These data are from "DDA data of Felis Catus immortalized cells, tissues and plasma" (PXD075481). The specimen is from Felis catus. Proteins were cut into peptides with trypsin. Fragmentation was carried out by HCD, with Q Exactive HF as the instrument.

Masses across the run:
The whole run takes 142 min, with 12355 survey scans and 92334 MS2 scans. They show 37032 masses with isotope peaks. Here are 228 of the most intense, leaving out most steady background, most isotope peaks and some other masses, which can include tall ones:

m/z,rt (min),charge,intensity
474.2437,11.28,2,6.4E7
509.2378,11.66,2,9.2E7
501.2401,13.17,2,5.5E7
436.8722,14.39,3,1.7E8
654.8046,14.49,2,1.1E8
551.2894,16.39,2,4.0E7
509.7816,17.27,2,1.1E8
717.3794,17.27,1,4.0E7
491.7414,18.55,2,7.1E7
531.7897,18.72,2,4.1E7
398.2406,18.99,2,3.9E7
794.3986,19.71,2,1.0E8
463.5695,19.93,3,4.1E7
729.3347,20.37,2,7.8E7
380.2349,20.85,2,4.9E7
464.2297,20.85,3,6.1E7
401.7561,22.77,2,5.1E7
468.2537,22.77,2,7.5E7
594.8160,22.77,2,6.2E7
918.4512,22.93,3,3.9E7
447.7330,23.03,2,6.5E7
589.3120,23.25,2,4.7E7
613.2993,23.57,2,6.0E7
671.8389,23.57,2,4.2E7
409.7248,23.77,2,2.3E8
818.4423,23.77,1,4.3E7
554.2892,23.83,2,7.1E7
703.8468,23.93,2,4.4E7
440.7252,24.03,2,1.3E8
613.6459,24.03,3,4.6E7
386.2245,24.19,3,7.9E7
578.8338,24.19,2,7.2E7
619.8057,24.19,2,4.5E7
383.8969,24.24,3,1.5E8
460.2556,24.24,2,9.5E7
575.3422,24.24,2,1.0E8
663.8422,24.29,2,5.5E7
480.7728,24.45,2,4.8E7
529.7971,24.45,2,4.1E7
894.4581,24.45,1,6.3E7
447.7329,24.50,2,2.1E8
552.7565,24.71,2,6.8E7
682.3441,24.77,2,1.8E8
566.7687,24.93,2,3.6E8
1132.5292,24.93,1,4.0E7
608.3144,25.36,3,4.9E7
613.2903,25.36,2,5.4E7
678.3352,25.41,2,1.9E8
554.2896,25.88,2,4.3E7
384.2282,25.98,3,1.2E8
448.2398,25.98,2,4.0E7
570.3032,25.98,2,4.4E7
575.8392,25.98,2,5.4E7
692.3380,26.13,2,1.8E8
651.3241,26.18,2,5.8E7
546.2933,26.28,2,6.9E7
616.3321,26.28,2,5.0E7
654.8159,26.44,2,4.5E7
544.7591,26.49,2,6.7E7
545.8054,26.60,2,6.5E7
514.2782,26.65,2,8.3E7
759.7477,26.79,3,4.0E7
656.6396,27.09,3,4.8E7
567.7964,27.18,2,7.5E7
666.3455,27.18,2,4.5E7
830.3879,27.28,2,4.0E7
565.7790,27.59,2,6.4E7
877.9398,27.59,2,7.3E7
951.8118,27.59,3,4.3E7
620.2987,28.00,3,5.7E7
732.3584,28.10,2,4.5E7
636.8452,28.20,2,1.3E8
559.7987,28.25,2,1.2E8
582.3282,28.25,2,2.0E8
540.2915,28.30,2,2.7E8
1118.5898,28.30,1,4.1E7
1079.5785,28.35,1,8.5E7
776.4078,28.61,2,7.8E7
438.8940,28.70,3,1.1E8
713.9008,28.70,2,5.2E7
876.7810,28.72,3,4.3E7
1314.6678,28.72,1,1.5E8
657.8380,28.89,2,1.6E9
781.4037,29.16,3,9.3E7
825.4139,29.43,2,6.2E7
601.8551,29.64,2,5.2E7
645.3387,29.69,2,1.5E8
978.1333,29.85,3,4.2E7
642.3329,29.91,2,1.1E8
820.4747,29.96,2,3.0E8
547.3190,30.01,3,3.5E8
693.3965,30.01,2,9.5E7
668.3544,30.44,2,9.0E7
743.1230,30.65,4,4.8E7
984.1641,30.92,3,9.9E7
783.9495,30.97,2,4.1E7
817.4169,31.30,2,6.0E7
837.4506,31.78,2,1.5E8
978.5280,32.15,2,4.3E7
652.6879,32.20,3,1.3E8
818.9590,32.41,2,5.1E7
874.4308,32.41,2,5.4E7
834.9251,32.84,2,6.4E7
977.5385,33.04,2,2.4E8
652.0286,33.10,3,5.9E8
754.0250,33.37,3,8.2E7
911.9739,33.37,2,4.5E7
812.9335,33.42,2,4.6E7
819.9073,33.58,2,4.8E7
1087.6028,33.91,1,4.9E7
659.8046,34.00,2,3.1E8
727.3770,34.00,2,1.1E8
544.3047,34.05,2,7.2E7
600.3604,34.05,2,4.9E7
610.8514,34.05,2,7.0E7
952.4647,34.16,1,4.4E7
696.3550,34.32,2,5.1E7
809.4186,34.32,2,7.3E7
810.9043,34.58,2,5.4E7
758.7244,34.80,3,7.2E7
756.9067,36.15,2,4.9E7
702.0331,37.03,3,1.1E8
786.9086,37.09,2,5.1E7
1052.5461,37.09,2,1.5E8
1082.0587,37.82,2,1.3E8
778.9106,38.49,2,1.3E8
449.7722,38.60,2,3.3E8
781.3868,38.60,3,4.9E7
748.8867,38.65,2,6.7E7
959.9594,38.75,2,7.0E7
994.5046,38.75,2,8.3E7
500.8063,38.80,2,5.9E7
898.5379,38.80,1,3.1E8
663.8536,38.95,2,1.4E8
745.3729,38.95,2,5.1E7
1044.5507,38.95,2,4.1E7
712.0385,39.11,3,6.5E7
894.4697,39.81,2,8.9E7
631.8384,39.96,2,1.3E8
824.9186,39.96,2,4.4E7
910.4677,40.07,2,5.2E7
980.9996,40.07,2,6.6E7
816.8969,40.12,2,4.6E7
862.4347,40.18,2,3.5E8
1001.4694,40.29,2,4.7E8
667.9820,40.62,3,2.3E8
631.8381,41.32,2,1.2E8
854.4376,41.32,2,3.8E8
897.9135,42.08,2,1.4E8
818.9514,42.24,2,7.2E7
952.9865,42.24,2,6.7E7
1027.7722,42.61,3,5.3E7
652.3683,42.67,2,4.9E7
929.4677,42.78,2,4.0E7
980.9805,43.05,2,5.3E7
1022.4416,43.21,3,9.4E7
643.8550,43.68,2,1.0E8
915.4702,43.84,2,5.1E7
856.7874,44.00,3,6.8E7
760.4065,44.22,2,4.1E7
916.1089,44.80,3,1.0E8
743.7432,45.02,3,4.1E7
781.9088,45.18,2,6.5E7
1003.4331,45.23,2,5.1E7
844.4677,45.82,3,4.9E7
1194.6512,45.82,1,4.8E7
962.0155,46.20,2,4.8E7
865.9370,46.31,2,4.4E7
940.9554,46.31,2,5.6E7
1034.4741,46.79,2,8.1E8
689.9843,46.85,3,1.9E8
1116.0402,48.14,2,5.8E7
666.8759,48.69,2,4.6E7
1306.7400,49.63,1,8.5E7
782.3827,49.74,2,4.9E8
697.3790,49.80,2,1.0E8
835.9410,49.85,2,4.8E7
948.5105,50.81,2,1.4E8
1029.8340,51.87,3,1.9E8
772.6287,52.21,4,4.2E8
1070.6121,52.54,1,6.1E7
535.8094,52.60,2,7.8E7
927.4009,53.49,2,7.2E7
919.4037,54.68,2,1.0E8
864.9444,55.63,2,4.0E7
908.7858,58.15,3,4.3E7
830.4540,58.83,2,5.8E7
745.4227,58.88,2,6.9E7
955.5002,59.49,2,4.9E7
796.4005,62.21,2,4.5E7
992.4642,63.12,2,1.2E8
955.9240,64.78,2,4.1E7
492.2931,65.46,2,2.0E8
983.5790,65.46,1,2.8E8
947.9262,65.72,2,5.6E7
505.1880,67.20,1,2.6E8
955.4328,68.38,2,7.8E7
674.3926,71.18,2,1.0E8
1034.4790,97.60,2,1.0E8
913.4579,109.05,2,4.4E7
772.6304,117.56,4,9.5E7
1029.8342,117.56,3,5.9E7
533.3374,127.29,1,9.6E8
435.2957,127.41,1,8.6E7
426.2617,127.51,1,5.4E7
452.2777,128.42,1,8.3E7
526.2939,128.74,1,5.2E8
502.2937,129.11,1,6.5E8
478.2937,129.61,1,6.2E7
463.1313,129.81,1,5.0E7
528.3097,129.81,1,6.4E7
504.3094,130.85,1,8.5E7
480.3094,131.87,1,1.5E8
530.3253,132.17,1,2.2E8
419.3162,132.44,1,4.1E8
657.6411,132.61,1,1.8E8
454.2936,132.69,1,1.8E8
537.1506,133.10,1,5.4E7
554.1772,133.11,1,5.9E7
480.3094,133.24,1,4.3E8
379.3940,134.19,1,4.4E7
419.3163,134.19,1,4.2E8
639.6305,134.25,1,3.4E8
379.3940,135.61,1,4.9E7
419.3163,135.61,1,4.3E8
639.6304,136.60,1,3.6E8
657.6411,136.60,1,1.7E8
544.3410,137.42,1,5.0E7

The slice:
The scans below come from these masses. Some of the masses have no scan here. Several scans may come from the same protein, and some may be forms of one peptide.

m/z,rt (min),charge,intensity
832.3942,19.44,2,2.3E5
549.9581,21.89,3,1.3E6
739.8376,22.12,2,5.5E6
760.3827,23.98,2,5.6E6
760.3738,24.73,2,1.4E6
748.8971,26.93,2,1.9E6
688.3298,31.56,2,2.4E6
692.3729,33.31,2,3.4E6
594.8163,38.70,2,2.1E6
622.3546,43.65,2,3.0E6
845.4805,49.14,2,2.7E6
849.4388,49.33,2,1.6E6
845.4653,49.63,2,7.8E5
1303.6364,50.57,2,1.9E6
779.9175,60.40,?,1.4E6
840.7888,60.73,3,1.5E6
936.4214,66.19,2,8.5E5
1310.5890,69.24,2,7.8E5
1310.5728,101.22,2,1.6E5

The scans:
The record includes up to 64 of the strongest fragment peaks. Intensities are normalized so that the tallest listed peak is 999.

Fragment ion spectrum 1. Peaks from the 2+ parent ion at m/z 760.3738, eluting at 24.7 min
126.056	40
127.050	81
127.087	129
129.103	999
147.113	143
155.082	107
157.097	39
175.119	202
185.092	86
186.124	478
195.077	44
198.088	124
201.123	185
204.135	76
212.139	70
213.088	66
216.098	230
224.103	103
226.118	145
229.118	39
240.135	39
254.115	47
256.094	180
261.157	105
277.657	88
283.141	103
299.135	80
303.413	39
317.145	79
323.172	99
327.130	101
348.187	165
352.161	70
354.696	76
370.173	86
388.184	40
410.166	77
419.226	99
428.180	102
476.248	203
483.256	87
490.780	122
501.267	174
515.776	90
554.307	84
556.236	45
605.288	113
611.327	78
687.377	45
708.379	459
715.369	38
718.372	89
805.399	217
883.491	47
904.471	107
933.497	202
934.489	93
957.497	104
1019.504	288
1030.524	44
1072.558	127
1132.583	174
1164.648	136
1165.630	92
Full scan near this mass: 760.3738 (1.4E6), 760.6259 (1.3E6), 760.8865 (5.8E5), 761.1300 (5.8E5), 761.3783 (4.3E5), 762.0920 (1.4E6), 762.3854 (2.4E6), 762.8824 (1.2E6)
Possible identities: {"SDGKIDVSIEGASGGK": "very strong"}
Protein: Dihydrolipoyl dehydrogenase (DLD, A0ABI7X6D9)
What each peak is:
* 129.103 = y(1)-H2O
* 186.124 = y(2)-H2O
* 1019.504 = y(11)
* 216.098 = int(GAS)
* 805.399 = y(9)
* 476.248 = y(6)
* 501.267 = b(5)
* 1132.583 = y(12)
* 348.187 = y(4)
* 147.113 = y(1)
* 198.088 = int(GAS-H2O)
* 605.288 = y(7)
* 904.471 = y(10)
* 261.157 = y(3)
* 419.226 = y(5)
* 718.372 = y(8)
* 483.256 = b(5)-H2O
* 370.173 = b(4)-H2O
* 204.135 = y(2)
* 388.184 = b(4)
* 715.369 = b(7)

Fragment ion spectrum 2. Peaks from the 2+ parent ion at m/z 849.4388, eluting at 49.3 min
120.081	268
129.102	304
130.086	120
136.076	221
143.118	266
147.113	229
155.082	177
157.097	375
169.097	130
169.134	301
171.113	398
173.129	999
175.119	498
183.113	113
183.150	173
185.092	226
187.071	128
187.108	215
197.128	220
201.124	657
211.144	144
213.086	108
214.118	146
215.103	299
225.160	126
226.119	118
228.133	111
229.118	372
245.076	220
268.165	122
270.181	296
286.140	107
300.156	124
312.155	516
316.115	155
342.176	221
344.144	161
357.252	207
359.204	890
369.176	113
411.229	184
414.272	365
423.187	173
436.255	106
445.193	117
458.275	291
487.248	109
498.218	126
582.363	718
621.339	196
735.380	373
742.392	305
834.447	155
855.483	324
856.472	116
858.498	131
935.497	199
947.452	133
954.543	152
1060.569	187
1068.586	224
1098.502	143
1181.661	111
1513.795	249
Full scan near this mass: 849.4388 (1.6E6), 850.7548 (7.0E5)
Possible identities: {"SPPENLSDLGAIESLR": "weak"}
Protein: VPS50 subunit of EARP/GARPII complex (VPS50, A0ABI7WMN8), if the peptide is right
What each peak is:
* 175.119 = y(1)
* 157.097 = a(2)
* 1513.795 = y(14)
* 185.092 = b(2)
* 1060.569 = y(10)
* 858.498 = y(8)
* 487.248 = y(4)-NH3

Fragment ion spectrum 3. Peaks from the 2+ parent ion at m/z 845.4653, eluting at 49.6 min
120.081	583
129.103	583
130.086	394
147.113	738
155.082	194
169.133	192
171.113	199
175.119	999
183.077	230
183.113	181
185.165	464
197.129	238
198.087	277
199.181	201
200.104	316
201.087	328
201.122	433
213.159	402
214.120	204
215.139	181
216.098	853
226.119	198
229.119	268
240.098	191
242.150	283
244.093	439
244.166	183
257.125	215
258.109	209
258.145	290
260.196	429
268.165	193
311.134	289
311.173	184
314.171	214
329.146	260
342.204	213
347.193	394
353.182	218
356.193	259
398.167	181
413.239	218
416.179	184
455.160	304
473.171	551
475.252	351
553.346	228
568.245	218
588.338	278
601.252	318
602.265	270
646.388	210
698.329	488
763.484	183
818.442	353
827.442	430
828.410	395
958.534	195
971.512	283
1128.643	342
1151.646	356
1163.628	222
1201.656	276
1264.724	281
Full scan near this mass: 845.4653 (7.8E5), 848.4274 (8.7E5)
Possible identities: {"SGPLALSAETPLPPALR": "moderate"}
Protein: Phosphodiesterase (PDE4A, A0ABI8AJU1), if the peptide is right
What each peak is:
* 175.119 = y(1)
* 1151.646 = y(11)
* 1264.724 = y(12)
* 553.346 = y(5)
* 214.120 = a(3)
* 763.484 = y(7)

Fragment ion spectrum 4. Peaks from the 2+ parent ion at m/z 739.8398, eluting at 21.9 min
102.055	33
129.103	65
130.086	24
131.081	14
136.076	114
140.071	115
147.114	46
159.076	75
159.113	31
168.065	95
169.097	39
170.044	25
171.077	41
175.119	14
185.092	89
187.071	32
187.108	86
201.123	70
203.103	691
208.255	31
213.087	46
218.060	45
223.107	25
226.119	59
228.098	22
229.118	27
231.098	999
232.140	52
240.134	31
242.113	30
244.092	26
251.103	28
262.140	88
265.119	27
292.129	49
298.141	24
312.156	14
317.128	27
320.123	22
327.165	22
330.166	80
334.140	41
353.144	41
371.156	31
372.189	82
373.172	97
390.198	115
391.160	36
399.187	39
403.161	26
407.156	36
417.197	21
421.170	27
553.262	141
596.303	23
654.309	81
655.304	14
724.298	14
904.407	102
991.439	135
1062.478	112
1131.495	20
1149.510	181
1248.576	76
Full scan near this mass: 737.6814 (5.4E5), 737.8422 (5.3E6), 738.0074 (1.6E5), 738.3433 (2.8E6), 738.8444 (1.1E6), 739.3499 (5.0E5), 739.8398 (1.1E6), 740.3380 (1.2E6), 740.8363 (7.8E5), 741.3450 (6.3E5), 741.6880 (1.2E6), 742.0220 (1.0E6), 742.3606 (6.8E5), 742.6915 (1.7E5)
Possible identities: {"TEVSASYSTYQDK": "very strong"}
Protein: Membrane cofactor protein (LOC102899273, A0ABI7W837)
What each peak is:
* 231.098 = b(2)
* 203.103 = a(2)
* 1149.510 = y(10)
* 553.262 = y(4)
* 991.439 = y(8)
* 390.198 = y(3)
* 136.076 = immonium Y
* 1062.478 = y(9)
* 904.407 = y(7)
* 373.172 = y(3)-NH3
* 262.140 = y(2)
* 187.108 = int(VS)
* 372.189 = y(3)-H2O
* 654.309 = y(5)
* 330.166 = b(3)
* 1248.576 = y(11)
* 159.076 = int(SA)
* 201.123 = int(EV-CO)
* 129.103 = y(1)-H2O
* 292.129 = int(YQ)
* 147.114 = y(1)
* 213.087 = b(2)-H2O
* 399.187 = b(4)-H2O
* 169.097 = int(VS-H2O)
* 407.156 = int(YQD)
* 102.055 = immonium E
* 159.113 = int(VS-CO)
* 251.103 = int(SY)
* 265.119 = int(TY)
* 229.118 = int(EV)
* 244.092 = int(QD)
* 223.107 = int(SY-CO)
* 130.086 = y(1)-NH3
* 417.197 = b(4)
* 1131.495 = y(10)-H2O
* 131.081 = int(SA-CO)
* 312.156 = b(3)-H2O

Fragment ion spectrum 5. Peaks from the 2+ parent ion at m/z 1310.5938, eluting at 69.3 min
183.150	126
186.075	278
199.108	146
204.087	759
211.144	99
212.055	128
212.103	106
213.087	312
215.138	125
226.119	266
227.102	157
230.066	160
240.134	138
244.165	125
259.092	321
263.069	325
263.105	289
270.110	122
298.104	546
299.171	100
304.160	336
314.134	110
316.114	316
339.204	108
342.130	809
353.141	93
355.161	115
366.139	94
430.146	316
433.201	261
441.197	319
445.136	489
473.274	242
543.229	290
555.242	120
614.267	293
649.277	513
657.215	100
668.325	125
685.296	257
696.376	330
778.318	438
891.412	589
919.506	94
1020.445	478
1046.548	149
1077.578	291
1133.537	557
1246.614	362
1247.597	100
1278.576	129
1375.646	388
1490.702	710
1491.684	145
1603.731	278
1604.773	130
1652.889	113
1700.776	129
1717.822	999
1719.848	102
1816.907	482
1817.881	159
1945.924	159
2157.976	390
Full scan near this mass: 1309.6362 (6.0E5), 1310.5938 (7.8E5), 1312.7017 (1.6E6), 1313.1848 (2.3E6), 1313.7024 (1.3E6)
Possible identities: {"EADM(ox)PDEVNIDELLELESEEER": "very strong"}
Protein: Protein phosphatase 1 regulatory subunit 14 (PPP1R14A, A0ABI7X2V1)
What each peak is:
* 1717.822 = y(14)
* 342.130 = int(PDE)
* 1490.702 = y(12)
* 891.412 = y(7)
* 1133.537 = y(9)
* 298.104 = b(3)-H2O
* 649.277 = y(5)
* 445.136 = b(4)-H2O
* 1816.907 = y(15)
* 1020.445 = y(8)
* 778.318 = y(6)
* 2157.976 = y(18)
* 1375.646 = y(11)
* 1246.614 = y(10)
* 304.160 = y(2)
* 263.069 = int(DM(ox))
* 259.092 = int(EE)
* 441.197 = int(PDEV)
* 316.114 = b(3)
* 213.087 = int(PD)
* 433.201 = y(3)
* 1945.924 = y(16)
* 1700.776 = y(14)-NH3
* 1278.576 = precursor-CH4SO++
* 668.325 = int(PDEVNI)
* 555.242 = int(PDEVN)
* 657.215 = b(6)-H2O

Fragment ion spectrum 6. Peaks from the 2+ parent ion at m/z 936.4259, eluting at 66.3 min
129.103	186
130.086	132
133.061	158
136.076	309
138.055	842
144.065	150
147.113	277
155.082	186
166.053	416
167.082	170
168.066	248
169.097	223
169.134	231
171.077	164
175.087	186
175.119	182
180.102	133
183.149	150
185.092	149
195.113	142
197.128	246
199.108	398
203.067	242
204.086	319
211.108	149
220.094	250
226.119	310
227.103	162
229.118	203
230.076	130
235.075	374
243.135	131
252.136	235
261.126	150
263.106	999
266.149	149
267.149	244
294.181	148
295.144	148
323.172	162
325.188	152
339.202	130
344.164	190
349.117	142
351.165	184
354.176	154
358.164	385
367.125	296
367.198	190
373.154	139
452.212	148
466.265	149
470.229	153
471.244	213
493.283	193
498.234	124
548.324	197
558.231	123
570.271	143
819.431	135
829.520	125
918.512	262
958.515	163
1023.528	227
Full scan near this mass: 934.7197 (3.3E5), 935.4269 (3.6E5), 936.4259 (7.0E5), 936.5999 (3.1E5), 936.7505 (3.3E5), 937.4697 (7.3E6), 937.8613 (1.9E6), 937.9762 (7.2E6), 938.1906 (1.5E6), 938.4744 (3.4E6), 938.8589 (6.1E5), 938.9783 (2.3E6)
Possible identities: no confident match

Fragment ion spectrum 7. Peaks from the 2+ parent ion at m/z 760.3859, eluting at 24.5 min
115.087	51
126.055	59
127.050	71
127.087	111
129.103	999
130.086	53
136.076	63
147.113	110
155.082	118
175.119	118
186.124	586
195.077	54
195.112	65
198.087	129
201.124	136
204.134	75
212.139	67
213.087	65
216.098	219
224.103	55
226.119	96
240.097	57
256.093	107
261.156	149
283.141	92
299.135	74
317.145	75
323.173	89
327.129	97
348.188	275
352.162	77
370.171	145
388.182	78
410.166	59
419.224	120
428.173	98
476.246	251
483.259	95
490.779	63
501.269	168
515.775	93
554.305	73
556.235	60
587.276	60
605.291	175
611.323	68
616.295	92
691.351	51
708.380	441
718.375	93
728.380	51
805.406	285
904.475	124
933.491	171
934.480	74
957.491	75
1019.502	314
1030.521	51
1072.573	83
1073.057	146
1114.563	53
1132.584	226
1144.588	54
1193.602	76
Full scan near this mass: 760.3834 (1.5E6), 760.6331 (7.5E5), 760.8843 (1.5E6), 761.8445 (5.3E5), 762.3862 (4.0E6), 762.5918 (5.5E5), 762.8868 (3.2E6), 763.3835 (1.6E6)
The same precursor as scan 1 and at about the same time. The peaks in common include scan 1's y(5), y(6), y(7), y(8), y(9), y(10), y(11) and y(12).
Possible identities: {"SDGKIDVSIEGASGGK": "very strong"}
Protein: Dihydrolipoyl dehydrogenase (DLD, A0ABI7X6D9)
What each peak is:
* 129.103 = y(1)-H2O
* 186.124 = y(2)-H2O
* 1019.502 = y(11)
* 805.406 = y(9)
* 348.188 = y(4)
* 476.246 = y(6)
* 1132.584 = y(12)
* 216.098 = int(GAS)
* 605.291 = y(7)
* 501.269 = b(5)
* 261.156 = y(3)
* 370.171 = b(4)-H2O
* 198.087 = int(GAS-H2O)
* 904.475 = y(10)
* 419.224 = y(5)
* 147.113 = y(1)
* 483.259 = b(5)-H2O
* 718.375 = y(8)
* 616.295 = b(6)
* 388.182 = b(4)
* 204.134 = y(2)
* 587.276 = y(7)-H2O
* 130.086 = y(1)-NH3

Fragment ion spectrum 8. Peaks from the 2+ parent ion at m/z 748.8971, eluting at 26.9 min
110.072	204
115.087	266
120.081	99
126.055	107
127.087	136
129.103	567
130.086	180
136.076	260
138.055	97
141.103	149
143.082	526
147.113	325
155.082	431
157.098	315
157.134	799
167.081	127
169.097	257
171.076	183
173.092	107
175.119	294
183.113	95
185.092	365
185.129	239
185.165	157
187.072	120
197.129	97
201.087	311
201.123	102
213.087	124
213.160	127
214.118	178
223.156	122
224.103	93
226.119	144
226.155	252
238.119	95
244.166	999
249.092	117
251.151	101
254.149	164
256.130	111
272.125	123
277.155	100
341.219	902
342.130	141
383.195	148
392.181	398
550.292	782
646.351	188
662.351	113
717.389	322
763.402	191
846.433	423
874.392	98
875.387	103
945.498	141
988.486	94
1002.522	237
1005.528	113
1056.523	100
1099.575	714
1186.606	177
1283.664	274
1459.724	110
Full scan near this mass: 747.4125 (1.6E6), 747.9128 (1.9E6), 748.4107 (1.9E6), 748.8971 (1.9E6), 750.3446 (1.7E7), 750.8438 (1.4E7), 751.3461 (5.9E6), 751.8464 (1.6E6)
Possible identities: {"AAAPSPGVEATLQER": "very strong"}
Protein: C2 domain-containing protein (CC2D1A, A0ABI8ASV8)
What each peak is:
* 550.292 = y(10)++
* 1099.575 = y(10)
* 143.082 = b(2)
* 846.433 = y(7)
* 717.389 = y(6)
* 175.119 = y(1)
* 1283.664 = y(12)
* 115.087 = a(2)
* 1002.522 = y(9)
* 646.351 = y(5)
* 214.118 = b(3)
* 1186.606 = y(11)
* 254.149 = int(PGV)
* 383.195 = int(PGVE)
* 945.498 = y(8)
* 256.130 = int(APS)
* 238.119 = int(APS-H2O)

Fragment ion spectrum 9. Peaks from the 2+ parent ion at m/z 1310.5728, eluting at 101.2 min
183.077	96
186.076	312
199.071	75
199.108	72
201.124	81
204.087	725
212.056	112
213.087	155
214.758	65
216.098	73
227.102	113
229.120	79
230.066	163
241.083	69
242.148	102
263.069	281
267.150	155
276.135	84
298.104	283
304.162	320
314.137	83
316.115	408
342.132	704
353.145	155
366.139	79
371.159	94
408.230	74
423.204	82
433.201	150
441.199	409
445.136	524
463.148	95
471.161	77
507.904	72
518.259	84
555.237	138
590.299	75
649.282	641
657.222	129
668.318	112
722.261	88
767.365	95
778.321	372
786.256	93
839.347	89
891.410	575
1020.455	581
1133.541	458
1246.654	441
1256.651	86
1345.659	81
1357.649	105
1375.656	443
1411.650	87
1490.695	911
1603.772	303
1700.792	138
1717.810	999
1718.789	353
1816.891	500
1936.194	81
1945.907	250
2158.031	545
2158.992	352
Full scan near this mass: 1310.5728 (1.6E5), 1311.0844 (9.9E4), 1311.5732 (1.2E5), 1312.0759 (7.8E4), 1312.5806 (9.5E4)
Same precursor as scan 5, but 32 min later. Shared peaks include that scan's y(7), y(8), y(9), y(11), y(12), y(14), y(15) and y(16).
Possible identities: {"EADM(ox)PDEVNIDELLELESEEER": "very strong"}
Protein: Protein phosphatase 1 regulatory subunit 14 (PPP1R14A, A0ABI7X2V1)
What each peak is:
* 1717.810 = y(14)
* 1490.695 = y(12)
* 342.132 = int(PDE)
* 649.282 = y(5)
* 1020.455 = y(8)
* 891.410 = y(7)
* 2158.031 = y(18)
* 445.136 = b(4)-H2O
* 1816.891 = y(15)
* 1133.541 = y(9)
* 1375.656 = y(11)
* 441.199 = int(PDEV)
* 316.115 = b(3)
* 778.321 = y(6)
* 304.162 = y(2)
* 1603.772 = y(13)
* 298.104 = b(3)-H2O
* 263.069 = int(DM(ox))
* 1945.907 = y(16)
* 213.087 = int(PD)
* 433.201 = y(3)
* 1700.792 = y(14)-NH3
* 657.222 = b(6)-H2O
* 1357.649 = y(11)-H2O
* 183.077 = b(2)-H2O
* 463.148 = b(4)
* 786.256 = b(7)-H2O
* 839.347 = b(8)-CH4SO
* 201.124 = int(EV-CO)
* 229.120 = int(EV)

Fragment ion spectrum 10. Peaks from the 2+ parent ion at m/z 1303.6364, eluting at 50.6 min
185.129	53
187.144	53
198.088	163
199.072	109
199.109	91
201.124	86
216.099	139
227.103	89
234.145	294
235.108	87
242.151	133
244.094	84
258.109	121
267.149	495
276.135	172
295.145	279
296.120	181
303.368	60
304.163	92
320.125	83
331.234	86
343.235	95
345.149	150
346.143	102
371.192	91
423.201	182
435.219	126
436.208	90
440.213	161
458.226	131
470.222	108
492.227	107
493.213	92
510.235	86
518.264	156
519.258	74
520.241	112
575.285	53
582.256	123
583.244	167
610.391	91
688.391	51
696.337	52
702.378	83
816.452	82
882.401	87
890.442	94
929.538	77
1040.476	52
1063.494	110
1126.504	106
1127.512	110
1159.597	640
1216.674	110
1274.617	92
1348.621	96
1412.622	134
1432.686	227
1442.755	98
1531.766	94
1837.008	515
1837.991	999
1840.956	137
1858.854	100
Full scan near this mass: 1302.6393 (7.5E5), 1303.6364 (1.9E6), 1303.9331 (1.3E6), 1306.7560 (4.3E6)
Possible identities: {"IQESLIDM(ox)EVSADPTATLTAAEER": "strong"}
Protein: VPS50 subunit of EARP/GARPII complex (VPS50, A0ABI7WMN8)
What each peak is:
* 1159.597 = y(11)
* 1432.686 = y(14)
* 440.213 = b(4)-H2O
* 242.151 = b(2)
* 458.226 = b(4)
* 1531.766 = y(15)
* 304.163 = y(2)
* 1274.617 = y(12)
* 371.192 = b(3)
* 575.285 = y(5)

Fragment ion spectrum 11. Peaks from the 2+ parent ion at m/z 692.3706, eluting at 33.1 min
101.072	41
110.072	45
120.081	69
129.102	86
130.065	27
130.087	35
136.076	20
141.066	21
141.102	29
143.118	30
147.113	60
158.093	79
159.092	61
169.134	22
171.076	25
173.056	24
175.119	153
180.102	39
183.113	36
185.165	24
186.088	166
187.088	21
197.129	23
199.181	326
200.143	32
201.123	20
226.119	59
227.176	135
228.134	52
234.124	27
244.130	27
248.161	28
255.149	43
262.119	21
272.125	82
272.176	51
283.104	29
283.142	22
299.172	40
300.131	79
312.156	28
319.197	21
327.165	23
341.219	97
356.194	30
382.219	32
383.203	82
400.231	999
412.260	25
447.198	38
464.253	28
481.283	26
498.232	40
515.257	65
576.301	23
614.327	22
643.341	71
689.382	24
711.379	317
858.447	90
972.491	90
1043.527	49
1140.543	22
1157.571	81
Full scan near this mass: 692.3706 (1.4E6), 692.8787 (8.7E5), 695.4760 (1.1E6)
Possible identities: {"LINANFPVDPQR": "very strong"}
Protein: S-formylglutathione hydrolase (ESD, A0ABI7ZFB1)
What each peak is:
* 400.231 = y(3)
* 199.181 = a(2)
* 711.379 = y(6)
* 186.088 = int(NA)
* 175.119 = y(1)
* 227.176 = b(2)
* 341.219 = b(3)
* 972.491 = y(8)
* 858.447 = y(7)
* 383.203 = y(3)-NH3
* 1157.571 = y(10)
* 300.131 = int(NAN)
* 158.093 = y(1)-NH3
* 120.081 = immonium F
* 515.257 = y(4)
* 226.119 = int(PQ)
* 228.134 = int(IN)
* 1043.527 = y(9)
* 101.072 = immonium Q
* 299.172 = int(INA)
* 498.232 = y(4)-NH3
* 447.198 = int(NANF)
* 382.219 = y(3)-H2O
* 356.194 = y(6)++
* 312.156 = int(PVD)
* 234.124 = int(NF-CO)
* 412.260 = b(4)
* 197.129 = int(PV)
* 614.327 = y(5)
* 169.134 = int(PV-CO)
* 1140.543 = y(10)-NH3
* 262.119 = int(NF)

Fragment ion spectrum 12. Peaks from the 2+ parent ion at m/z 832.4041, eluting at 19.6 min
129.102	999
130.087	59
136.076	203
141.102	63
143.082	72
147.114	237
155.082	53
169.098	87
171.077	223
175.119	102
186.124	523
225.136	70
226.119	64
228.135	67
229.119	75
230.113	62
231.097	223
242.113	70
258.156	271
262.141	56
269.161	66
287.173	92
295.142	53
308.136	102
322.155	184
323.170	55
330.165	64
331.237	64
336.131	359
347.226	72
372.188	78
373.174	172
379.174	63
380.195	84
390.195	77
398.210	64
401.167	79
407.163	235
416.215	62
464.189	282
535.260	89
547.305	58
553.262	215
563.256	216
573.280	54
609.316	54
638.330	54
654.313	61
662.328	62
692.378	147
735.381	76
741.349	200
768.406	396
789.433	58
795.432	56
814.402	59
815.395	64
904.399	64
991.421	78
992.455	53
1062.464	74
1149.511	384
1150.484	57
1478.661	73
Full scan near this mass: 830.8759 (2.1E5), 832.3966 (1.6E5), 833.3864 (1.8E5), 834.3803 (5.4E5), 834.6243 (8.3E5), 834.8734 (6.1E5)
Compared with scan 4, the neutral mass is about 185.13 Da heavier. Recurring here: scan 4's y(2), y(3), y(4), y(5), y(7), y(8), y(9) and y(10). Moved by the same mass: that scan's b(2) to 416.215 (b(4) here).
Possible identities: {"GKTEVSASYSTYQDK": "very strong"}
Protein: Membrane cofactor protein (LOC102899273, A0ABI7W837)
What each peak is:
* 129.102 = y(1)-H2O
* 186.124 = b(2)
* 1149.511 = y(10)
* 147.114 = y(1)
* 553.262 = y(4)
* 136.076 = immonium Y
* 741.349 = y(6)
* 373.174 = y(3)-NH3
* 287.173 = b(3)
* 535.260 = y(4)-H2O
* 169.098 = b(2)-NH3
* 991.421 = y(8)
* 372.188 = y(3)-H2O
* 390.195 = y(3)
* 1062.464 = y(9)
* 1478.661 = y(13)
* 269.161 = b(3)-H2O
* 398.210 = b(4)-H2O
* 904.399 = y(7)
* 330.165 = int(TEV)
* 416.215 = b(4)
* 654.313 = y(5)
* 130.087 = y(1)-NH3
* 262.141 = y(2)
* 992.455 = b(10)-H2O

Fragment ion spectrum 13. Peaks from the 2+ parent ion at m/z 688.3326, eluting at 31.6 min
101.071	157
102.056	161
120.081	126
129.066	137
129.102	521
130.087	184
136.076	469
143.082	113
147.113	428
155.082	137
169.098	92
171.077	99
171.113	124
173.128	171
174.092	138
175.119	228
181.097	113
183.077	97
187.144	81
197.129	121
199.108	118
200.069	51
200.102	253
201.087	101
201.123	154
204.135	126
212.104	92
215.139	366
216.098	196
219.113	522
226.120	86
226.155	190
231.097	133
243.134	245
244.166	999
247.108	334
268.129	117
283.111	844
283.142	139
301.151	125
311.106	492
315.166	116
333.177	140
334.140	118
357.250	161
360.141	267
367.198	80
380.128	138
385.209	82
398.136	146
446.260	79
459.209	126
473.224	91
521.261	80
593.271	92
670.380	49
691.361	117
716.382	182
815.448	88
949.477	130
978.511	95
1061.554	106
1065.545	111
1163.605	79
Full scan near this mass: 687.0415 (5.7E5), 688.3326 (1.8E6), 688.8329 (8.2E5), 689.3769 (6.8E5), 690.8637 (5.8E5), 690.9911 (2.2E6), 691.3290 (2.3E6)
Possible identities: {"M(ox)YSYVTEELPK": "very strong"}
Protein: S-formylglutathione hydrolase (ESD, A0ABI7ZFB1)
What each peak is:
* 244.166 = y(2)
* 283.111 = a(2)
* 129.102 = y(1)-H2O
* 311.106 = b(2)
* 136.076 = immonium Y
* 147.113 = y(1)
* 247.108 = b(2)-CH4SO
* 360.141 = int(TEE)
* 226.155 = y(2)-H2O
* 130.087 = y(1)-NH3
* 716.382 = y(6)
* 357.250 = y(3)
* 102.056 = immonium E
* 398.136 = b(3)
* 380.128 = b(3)-H2O
* 459.209 = int(VTEE)
* 334.140 = b(3)-CH4SO
* 1065.545 = y(9)
* 978.511 = y(8)
* 473.224 = int(TEEL)
* 815.448 = y(7)

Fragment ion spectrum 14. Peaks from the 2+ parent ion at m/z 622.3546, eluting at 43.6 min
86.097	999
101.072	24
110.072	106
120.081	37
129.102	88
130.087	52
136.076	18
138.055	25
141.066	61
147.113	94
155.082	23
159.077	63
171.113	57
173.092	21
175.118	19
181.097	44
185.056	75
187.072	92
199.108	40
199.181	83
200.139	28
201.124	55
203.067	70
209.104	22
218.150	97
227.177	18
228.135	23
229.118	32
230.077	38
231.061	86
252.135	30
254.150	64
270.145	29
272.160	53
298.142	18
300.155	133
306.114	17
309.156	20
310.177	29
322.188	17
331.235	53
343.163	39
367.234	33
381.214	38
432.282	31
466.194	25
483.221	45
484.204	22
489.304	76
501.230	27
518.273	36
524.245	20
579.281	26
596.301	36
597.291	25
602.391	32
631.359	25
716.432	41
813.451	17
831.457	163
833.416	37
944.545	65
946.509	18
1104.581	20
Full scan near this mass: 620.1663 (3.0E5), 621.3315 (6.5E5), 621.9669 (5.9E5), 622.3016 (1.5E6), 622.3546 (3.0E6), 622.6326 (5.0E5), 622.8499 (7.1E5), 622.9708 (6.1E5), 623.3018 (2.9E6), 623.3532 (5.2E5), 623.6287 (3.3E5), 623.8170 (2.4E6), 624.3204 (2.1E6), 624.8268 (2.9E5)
Possible identities: unidentified

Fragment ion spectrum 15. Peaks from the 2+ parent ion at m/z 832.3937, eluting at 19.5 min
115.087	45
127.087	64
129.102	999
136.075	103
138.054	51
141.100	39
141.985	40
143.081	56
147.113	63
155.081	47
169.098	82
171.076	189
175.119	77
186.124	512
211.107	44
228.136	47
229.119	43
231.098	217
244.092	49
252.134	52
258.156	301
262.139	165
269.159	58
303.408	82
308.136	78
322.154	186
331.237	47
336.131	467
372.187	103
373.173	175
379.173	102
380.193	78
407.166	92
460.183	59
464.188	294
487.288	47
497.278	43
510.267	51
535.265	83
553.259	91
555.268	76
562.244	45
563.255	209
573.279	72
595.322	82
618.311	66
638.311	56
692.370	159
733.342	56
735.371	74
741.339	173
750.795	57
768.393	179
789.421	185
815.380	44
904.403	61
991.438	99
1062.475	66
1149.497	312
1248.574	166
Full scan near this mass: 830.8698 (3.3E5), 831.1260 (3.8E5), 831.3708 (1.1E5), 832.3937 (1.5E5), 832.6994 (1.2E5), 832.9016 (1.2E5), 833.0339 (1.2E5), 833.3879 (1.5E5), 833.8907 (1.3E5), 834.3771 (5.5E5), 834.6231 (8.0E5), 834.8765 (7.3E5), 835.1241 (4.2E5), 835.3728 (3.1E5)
The same precursor as scan 12 and at about the same time. Shared peaks include scan 12's y(1), y(2), y(4), y(6), y(7), y(8), y(9) and y(10).
Possible identities: {"GKTEVSASYSTYQDK": "very strong"}
Protein: Membrane cofactor protein (LOC102899273, A0ABI7W837)
What each peak is:
* 129.102 = y(1)-H2O
* 186.124 = b(2)
* 1149.497 = y(10)
* 373.173 = y(3)-NH3
* 741.339 = y(6)
* 1248.574 = y(11)
* 262.139 = y(2)
* 136.075 = immonium Y
* 372.187 = y(3)-H2O
* 991.438 = y(8)
* 553.259 = y(4)
* 169.098 = b(2)-NH3
* 1062.475 = y(9)
* 147.113 = y(1)
* 904.403 = y(7)
* 269.159 = b(3)-H2O
* 497.278 = b(5)-H2O

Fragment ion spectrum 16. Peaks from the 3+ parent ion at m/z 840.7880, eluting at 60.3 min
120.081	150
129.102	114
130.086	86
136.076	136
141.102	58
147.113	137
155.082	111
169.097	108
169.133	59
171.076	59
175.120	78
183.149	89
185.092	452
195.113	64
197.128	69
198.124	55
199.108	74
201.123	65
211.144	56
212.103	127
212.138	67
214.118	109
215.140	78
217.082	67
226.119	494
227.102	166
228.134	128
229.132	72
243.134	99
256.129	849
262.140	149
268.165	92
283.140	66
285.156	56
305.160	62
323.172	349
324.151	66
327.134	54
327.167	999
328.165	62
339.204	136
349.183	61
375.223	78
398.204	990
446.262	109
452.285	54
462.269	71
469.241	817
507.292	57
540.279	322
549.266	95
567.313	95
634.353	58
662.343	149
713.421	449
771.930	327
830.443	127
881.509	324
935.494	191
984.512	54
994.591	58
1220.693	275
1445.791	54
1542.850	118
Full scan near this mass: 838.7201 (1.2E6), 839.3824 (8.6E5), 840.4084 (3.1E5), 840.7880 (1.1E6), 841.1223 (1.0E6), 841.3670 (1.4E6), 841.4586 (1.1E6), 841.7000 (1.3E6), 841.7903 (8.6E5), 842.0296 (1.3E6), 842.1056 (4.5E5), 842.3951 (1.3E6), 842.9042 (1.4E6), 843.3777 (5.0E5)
Possible identities: {"(ac)-AAAAAAAVGGPQPPQPELPAPGLALDK": "very strong"}
Protein: E3 ubiquitin-protein ligase (UBR3, A0ABI7ZN83)
What each peak is:
* 327.167 = b(4)
* 398.204 = b(5)
* 256.129 = b(3)
* 469.241 = b(6)
* 226.119 = int(PQ)
* 185.092 = b(2)
* 713.421 = y(7)
* 323.172 = int(PQP)
* 771.930 = y(15)++
* 881.509 = y(9)
* 540.279 = b(7)
* 1220.693 = y(12)
* 227.102 = int(PE)
* 262.140 = y(2)
* 147.113 = y(1)
* 339.204 = int(APGL)
* 228.134 = a(3)
* 212.103 = int(GGP)
* 1542.850 = y(15)
* 129.102 = y(1)-H2O
* 155.082 = int(GP)
* 214.118 = int(AAA)
* 446.262 = y(4)
* 169.097 = int(PA)
* 243.134 = int(EL)
* 567.313 = int(PGLALD)
* 549.266 = int(PPQPE)
* 268.165 = int(PGL)
* 183.149 = int(LP-CO)
* 130.086 = y(1)-NH3
* 215.140 = int(EL-CO)
* 375.223 = y(3)
* 199.108 = int(PE-CO)
* 283.140 = int(GPQ)
* 195.113 = int(PP)
* 141.102 = int(PA-CO)
* 994.591 = y(10)
* 507.292 = int(PAPGLA)
* 285.156 = int(AAAA)
* 211.144 = int(LP)
* 198.124 = int(PQ-CO)
* 1445.791 = y(14)
* 452.285 = int(PGLAL)

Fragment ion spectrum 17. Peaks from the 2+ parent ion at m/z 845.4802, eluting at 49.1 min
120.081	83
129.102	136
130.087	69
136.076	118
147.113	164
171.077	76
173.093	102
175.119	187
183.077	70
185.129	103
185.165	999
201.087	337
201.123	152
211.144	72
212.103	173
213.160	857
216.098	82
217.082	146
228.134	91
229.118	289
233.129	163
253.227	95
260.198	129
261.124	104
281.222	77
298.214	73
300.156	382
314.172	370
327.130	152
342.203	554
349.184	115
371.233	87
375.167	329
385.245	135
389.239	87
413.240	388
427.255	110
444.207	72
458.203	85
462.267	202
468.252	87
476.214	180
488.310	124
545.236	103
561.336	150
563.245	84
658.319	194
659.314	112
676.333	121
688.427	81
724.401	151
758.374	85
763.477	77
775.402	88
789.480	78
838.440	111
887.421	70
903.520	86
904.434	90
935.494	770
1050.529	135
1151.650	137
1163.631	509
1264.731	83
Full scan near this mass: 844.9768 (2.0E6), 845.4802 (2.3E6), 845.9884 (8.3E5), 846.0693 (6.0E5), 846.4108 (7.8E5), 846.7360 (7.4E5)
Possible identities: {"LVEALPYNTSLVELK picked at isotope +1": "strong"}
What each peak is:
* 185.165 = a(2)
* 213.160 = b(2)
* 342.203 = b(3)
* 1163.631 = y(10)
* 413.240 = b(4)
* 300.156 = int(VEA)
* 314.172 = int(EAL)
* 375.167 = int(PYN)
* 476.214 = int(PYNT)
* 147.113 = y(1)
* 129.102 = y(1)-H2O
* 385.245 = a(4)
* 260.198 = y(2)
* 488.310 = y(4)
* 676.333 = int(PYNTSL)
* 136.076 = immonium Y
* 389.239 = y(3)
* 371.233 = y(3)-H2O
* 903.520 = y(8)
* 563.245 = int(PYNTS)
* 688.427 = y(6)
* 789.480 = y(7)
* 130.087 = y(1)-NH3

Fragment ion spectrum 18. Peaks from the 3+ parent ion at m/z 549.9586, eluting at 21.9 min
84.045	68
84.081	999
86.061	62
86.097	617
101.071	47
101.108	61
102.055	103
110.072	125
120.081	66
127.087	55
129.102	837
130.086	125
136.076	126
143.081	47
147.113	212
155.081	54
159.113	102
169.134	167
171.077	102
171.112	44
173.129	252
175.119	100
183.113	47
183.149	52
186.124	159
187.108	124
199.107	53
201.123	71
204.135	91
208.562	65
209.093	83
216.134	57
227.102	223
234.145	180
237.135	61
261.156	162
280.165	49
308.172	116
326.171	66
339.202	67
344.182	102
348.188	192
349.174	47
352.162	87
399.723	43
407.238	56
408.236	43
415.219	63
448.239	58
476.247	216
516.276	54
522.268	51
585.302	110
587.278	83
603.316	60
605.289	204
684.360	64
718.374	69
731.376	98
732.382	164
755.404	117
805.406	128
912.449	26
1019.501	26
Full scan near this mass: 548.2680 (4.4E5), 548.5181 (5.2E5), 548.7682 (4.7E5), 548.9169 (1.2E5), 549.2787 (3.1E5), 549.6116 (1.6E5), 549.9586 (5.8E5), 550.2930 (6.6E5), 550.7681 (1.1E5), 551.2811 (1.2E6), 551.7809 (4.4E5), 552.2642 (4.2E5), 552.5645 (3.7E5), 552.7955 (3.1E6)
Compared with scan 7, this peptide measures about 128.10 Da heavier. The peaks in common include scan 7's y(2), y(3), y(4), y(6), y(7), y(8), y(9) and y(11). Moved by the same mass: scan 7's b(4) to 516.276 (b(5) here).
Possible identities: {"KSDGKIDVSIEGASGGK": "very strong"}
Protein: Dihydrolipoyl dehydrogenase (DLD, A0ABI7X6D9)
What each peak is:
* 84.081 = immonium K-NH3
* 129.102 = y(1)-H2O
* 86.097 = immonium L/I
* 476.247 = y(6)
* 147.113 = y(1)
* 605.289 = y(7)
* 348.188 = y(4)
* 261.156 = y(3)
* 186.124 = y(2)-H2O
* 805.406 = y(9)
* 130.086 = y(1)-NH3
* 187.108 = y(2)-NH3
* 102.055 = immonium E
* 204.135 = y(2)
* 587.278 = y(7)-H2O
* 718.374 = y(8)
* 84.045 = immonium E-H2O
* 415.219 = int(IDVS)
* 101.108 = a(1)
* 216.134 = b(2)
* 516.276 = b(5)
* 199.107 = b(2)-NH3
* 1019.501 = y(11)

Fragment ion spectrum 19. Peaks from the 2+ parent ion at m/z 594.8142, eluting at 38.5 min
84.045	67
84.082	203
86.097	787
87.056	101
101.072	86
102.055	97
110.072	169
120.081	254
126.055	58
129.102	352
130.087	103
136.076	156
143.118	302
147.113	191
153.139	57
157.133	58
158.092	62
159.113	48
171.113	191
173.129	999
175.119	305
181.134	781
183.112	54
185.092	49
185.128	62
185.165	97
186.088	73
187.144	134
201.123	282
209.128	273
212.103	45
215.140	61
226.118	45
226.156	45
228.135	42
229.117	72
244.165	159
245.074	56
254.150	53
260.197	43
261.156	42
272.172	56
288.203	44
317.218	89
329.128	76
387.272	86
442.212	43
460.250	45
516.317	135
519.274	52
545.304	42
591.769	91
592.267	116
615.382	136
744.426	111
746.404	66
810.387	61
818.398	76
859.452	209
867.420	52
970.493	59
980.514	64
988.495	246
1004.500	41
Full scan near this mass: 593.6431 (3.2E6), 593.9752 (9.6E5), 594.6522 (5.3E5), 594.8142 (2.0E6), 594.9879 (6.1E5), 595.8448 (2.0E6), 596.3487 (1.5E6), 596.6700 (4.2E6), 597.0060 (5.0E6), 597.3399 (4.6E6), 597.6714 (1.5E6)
Possible identities: {"SLEDEVEVLR": "very strong"}
Protein: Glucosidase 2 subunit beta (PRKCSH, A0ABI7ZR54)
What each peak is:
* 173.129 = a(2)
* 86.097 = immonium L/I
* 175.119 = y(1)
* 201.123 = b(2)
* 988.495 = y(8)
* 859.452 = y(7)
* 615.382 = y(5)
* 516.317 = y(4)
* 744.426 = y(6)
* 102.055 = immonium E
* 387.272 = y(3)
* 84.045 = immonium E-H2O
* 158.092 = y(1)-NH3
* 970.493 = y(8)-H2O
* 183.112 = b(2)-H2O
* 288.203 = y(2)

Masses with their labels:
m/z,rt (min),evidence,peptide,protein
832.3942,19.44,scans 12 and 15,GKTEVSASYSTYQDK,Membrane cofactor protein (A0ABI7W837)
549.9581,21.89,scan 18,KSDGKIDVSIEGASGGK,DLD
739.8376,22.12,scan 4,TEVSASYSTYQDK,Membrane cofactor protein (A0ABI7W837)
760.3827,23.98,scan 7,SDGKIDVSIEGASGGK,DLD
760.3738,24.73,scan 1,SDGKIDVSIEGASGGK,DLD
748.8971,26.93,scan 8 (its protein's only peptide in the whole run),AAAPSPGVEATLQER,CC2D1A (rests on one peptide)
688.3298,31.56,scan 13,M(ox)YSYVTEELPK,ESD
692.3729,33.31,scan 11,LINANFPVDPQR,ESD
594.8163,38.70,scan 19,SLEDEVEVLR,PRKCSH
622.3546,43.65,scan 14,unknown,-
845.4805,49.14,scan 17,LVEALPYNTSLVELK picked at isotope +1,-
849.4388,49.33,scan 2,SPPENLSDLGAIESLR (uncertain),"VPS50, if the peptide is right"
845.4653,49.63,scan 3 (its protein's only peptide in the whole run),SGPLALSAETPLPPALR (uncertain),"PDE4A, if the peptide is right (rests on one peptide)"
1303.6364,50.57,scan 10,IQESLIDM(ox)EVSADPTATLTAAEER,VPS50
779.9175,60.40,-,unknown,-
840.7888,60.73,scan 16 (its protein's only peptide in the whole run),(ac)-AAAAAAAVGGPQPPQPELPAPGLALDK,UBR3 (rests on one peptide)
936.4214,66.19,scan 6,unknown,-
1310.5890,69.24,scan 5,EADM(ox)PDEVNIDELLELESEEER,PPP1R14A
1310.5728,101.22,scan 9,EADM(ox)PDEVNIDELLELESEEER,PPP1R14A

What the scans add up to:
- Scans 1, 7 and 18: 2 peptides of Dihydrolipoyl dehydrogenase (DLD, A0ABI7X6D9). These scans cover residues 284-300 of its 509 residues.
- Scans 4, 12 and 15: 2 peptides of Membrane cofactor protein (LOC102899273, A0ABI7W837). These scans cover residues 378-392 of its 401 residues.
- Scans 11 and 13: 2 peptides of S-formylglutathione hydrolase (ESD, A0ABI7ZFB1). These scans cover residues 120-142 of its 282 residues.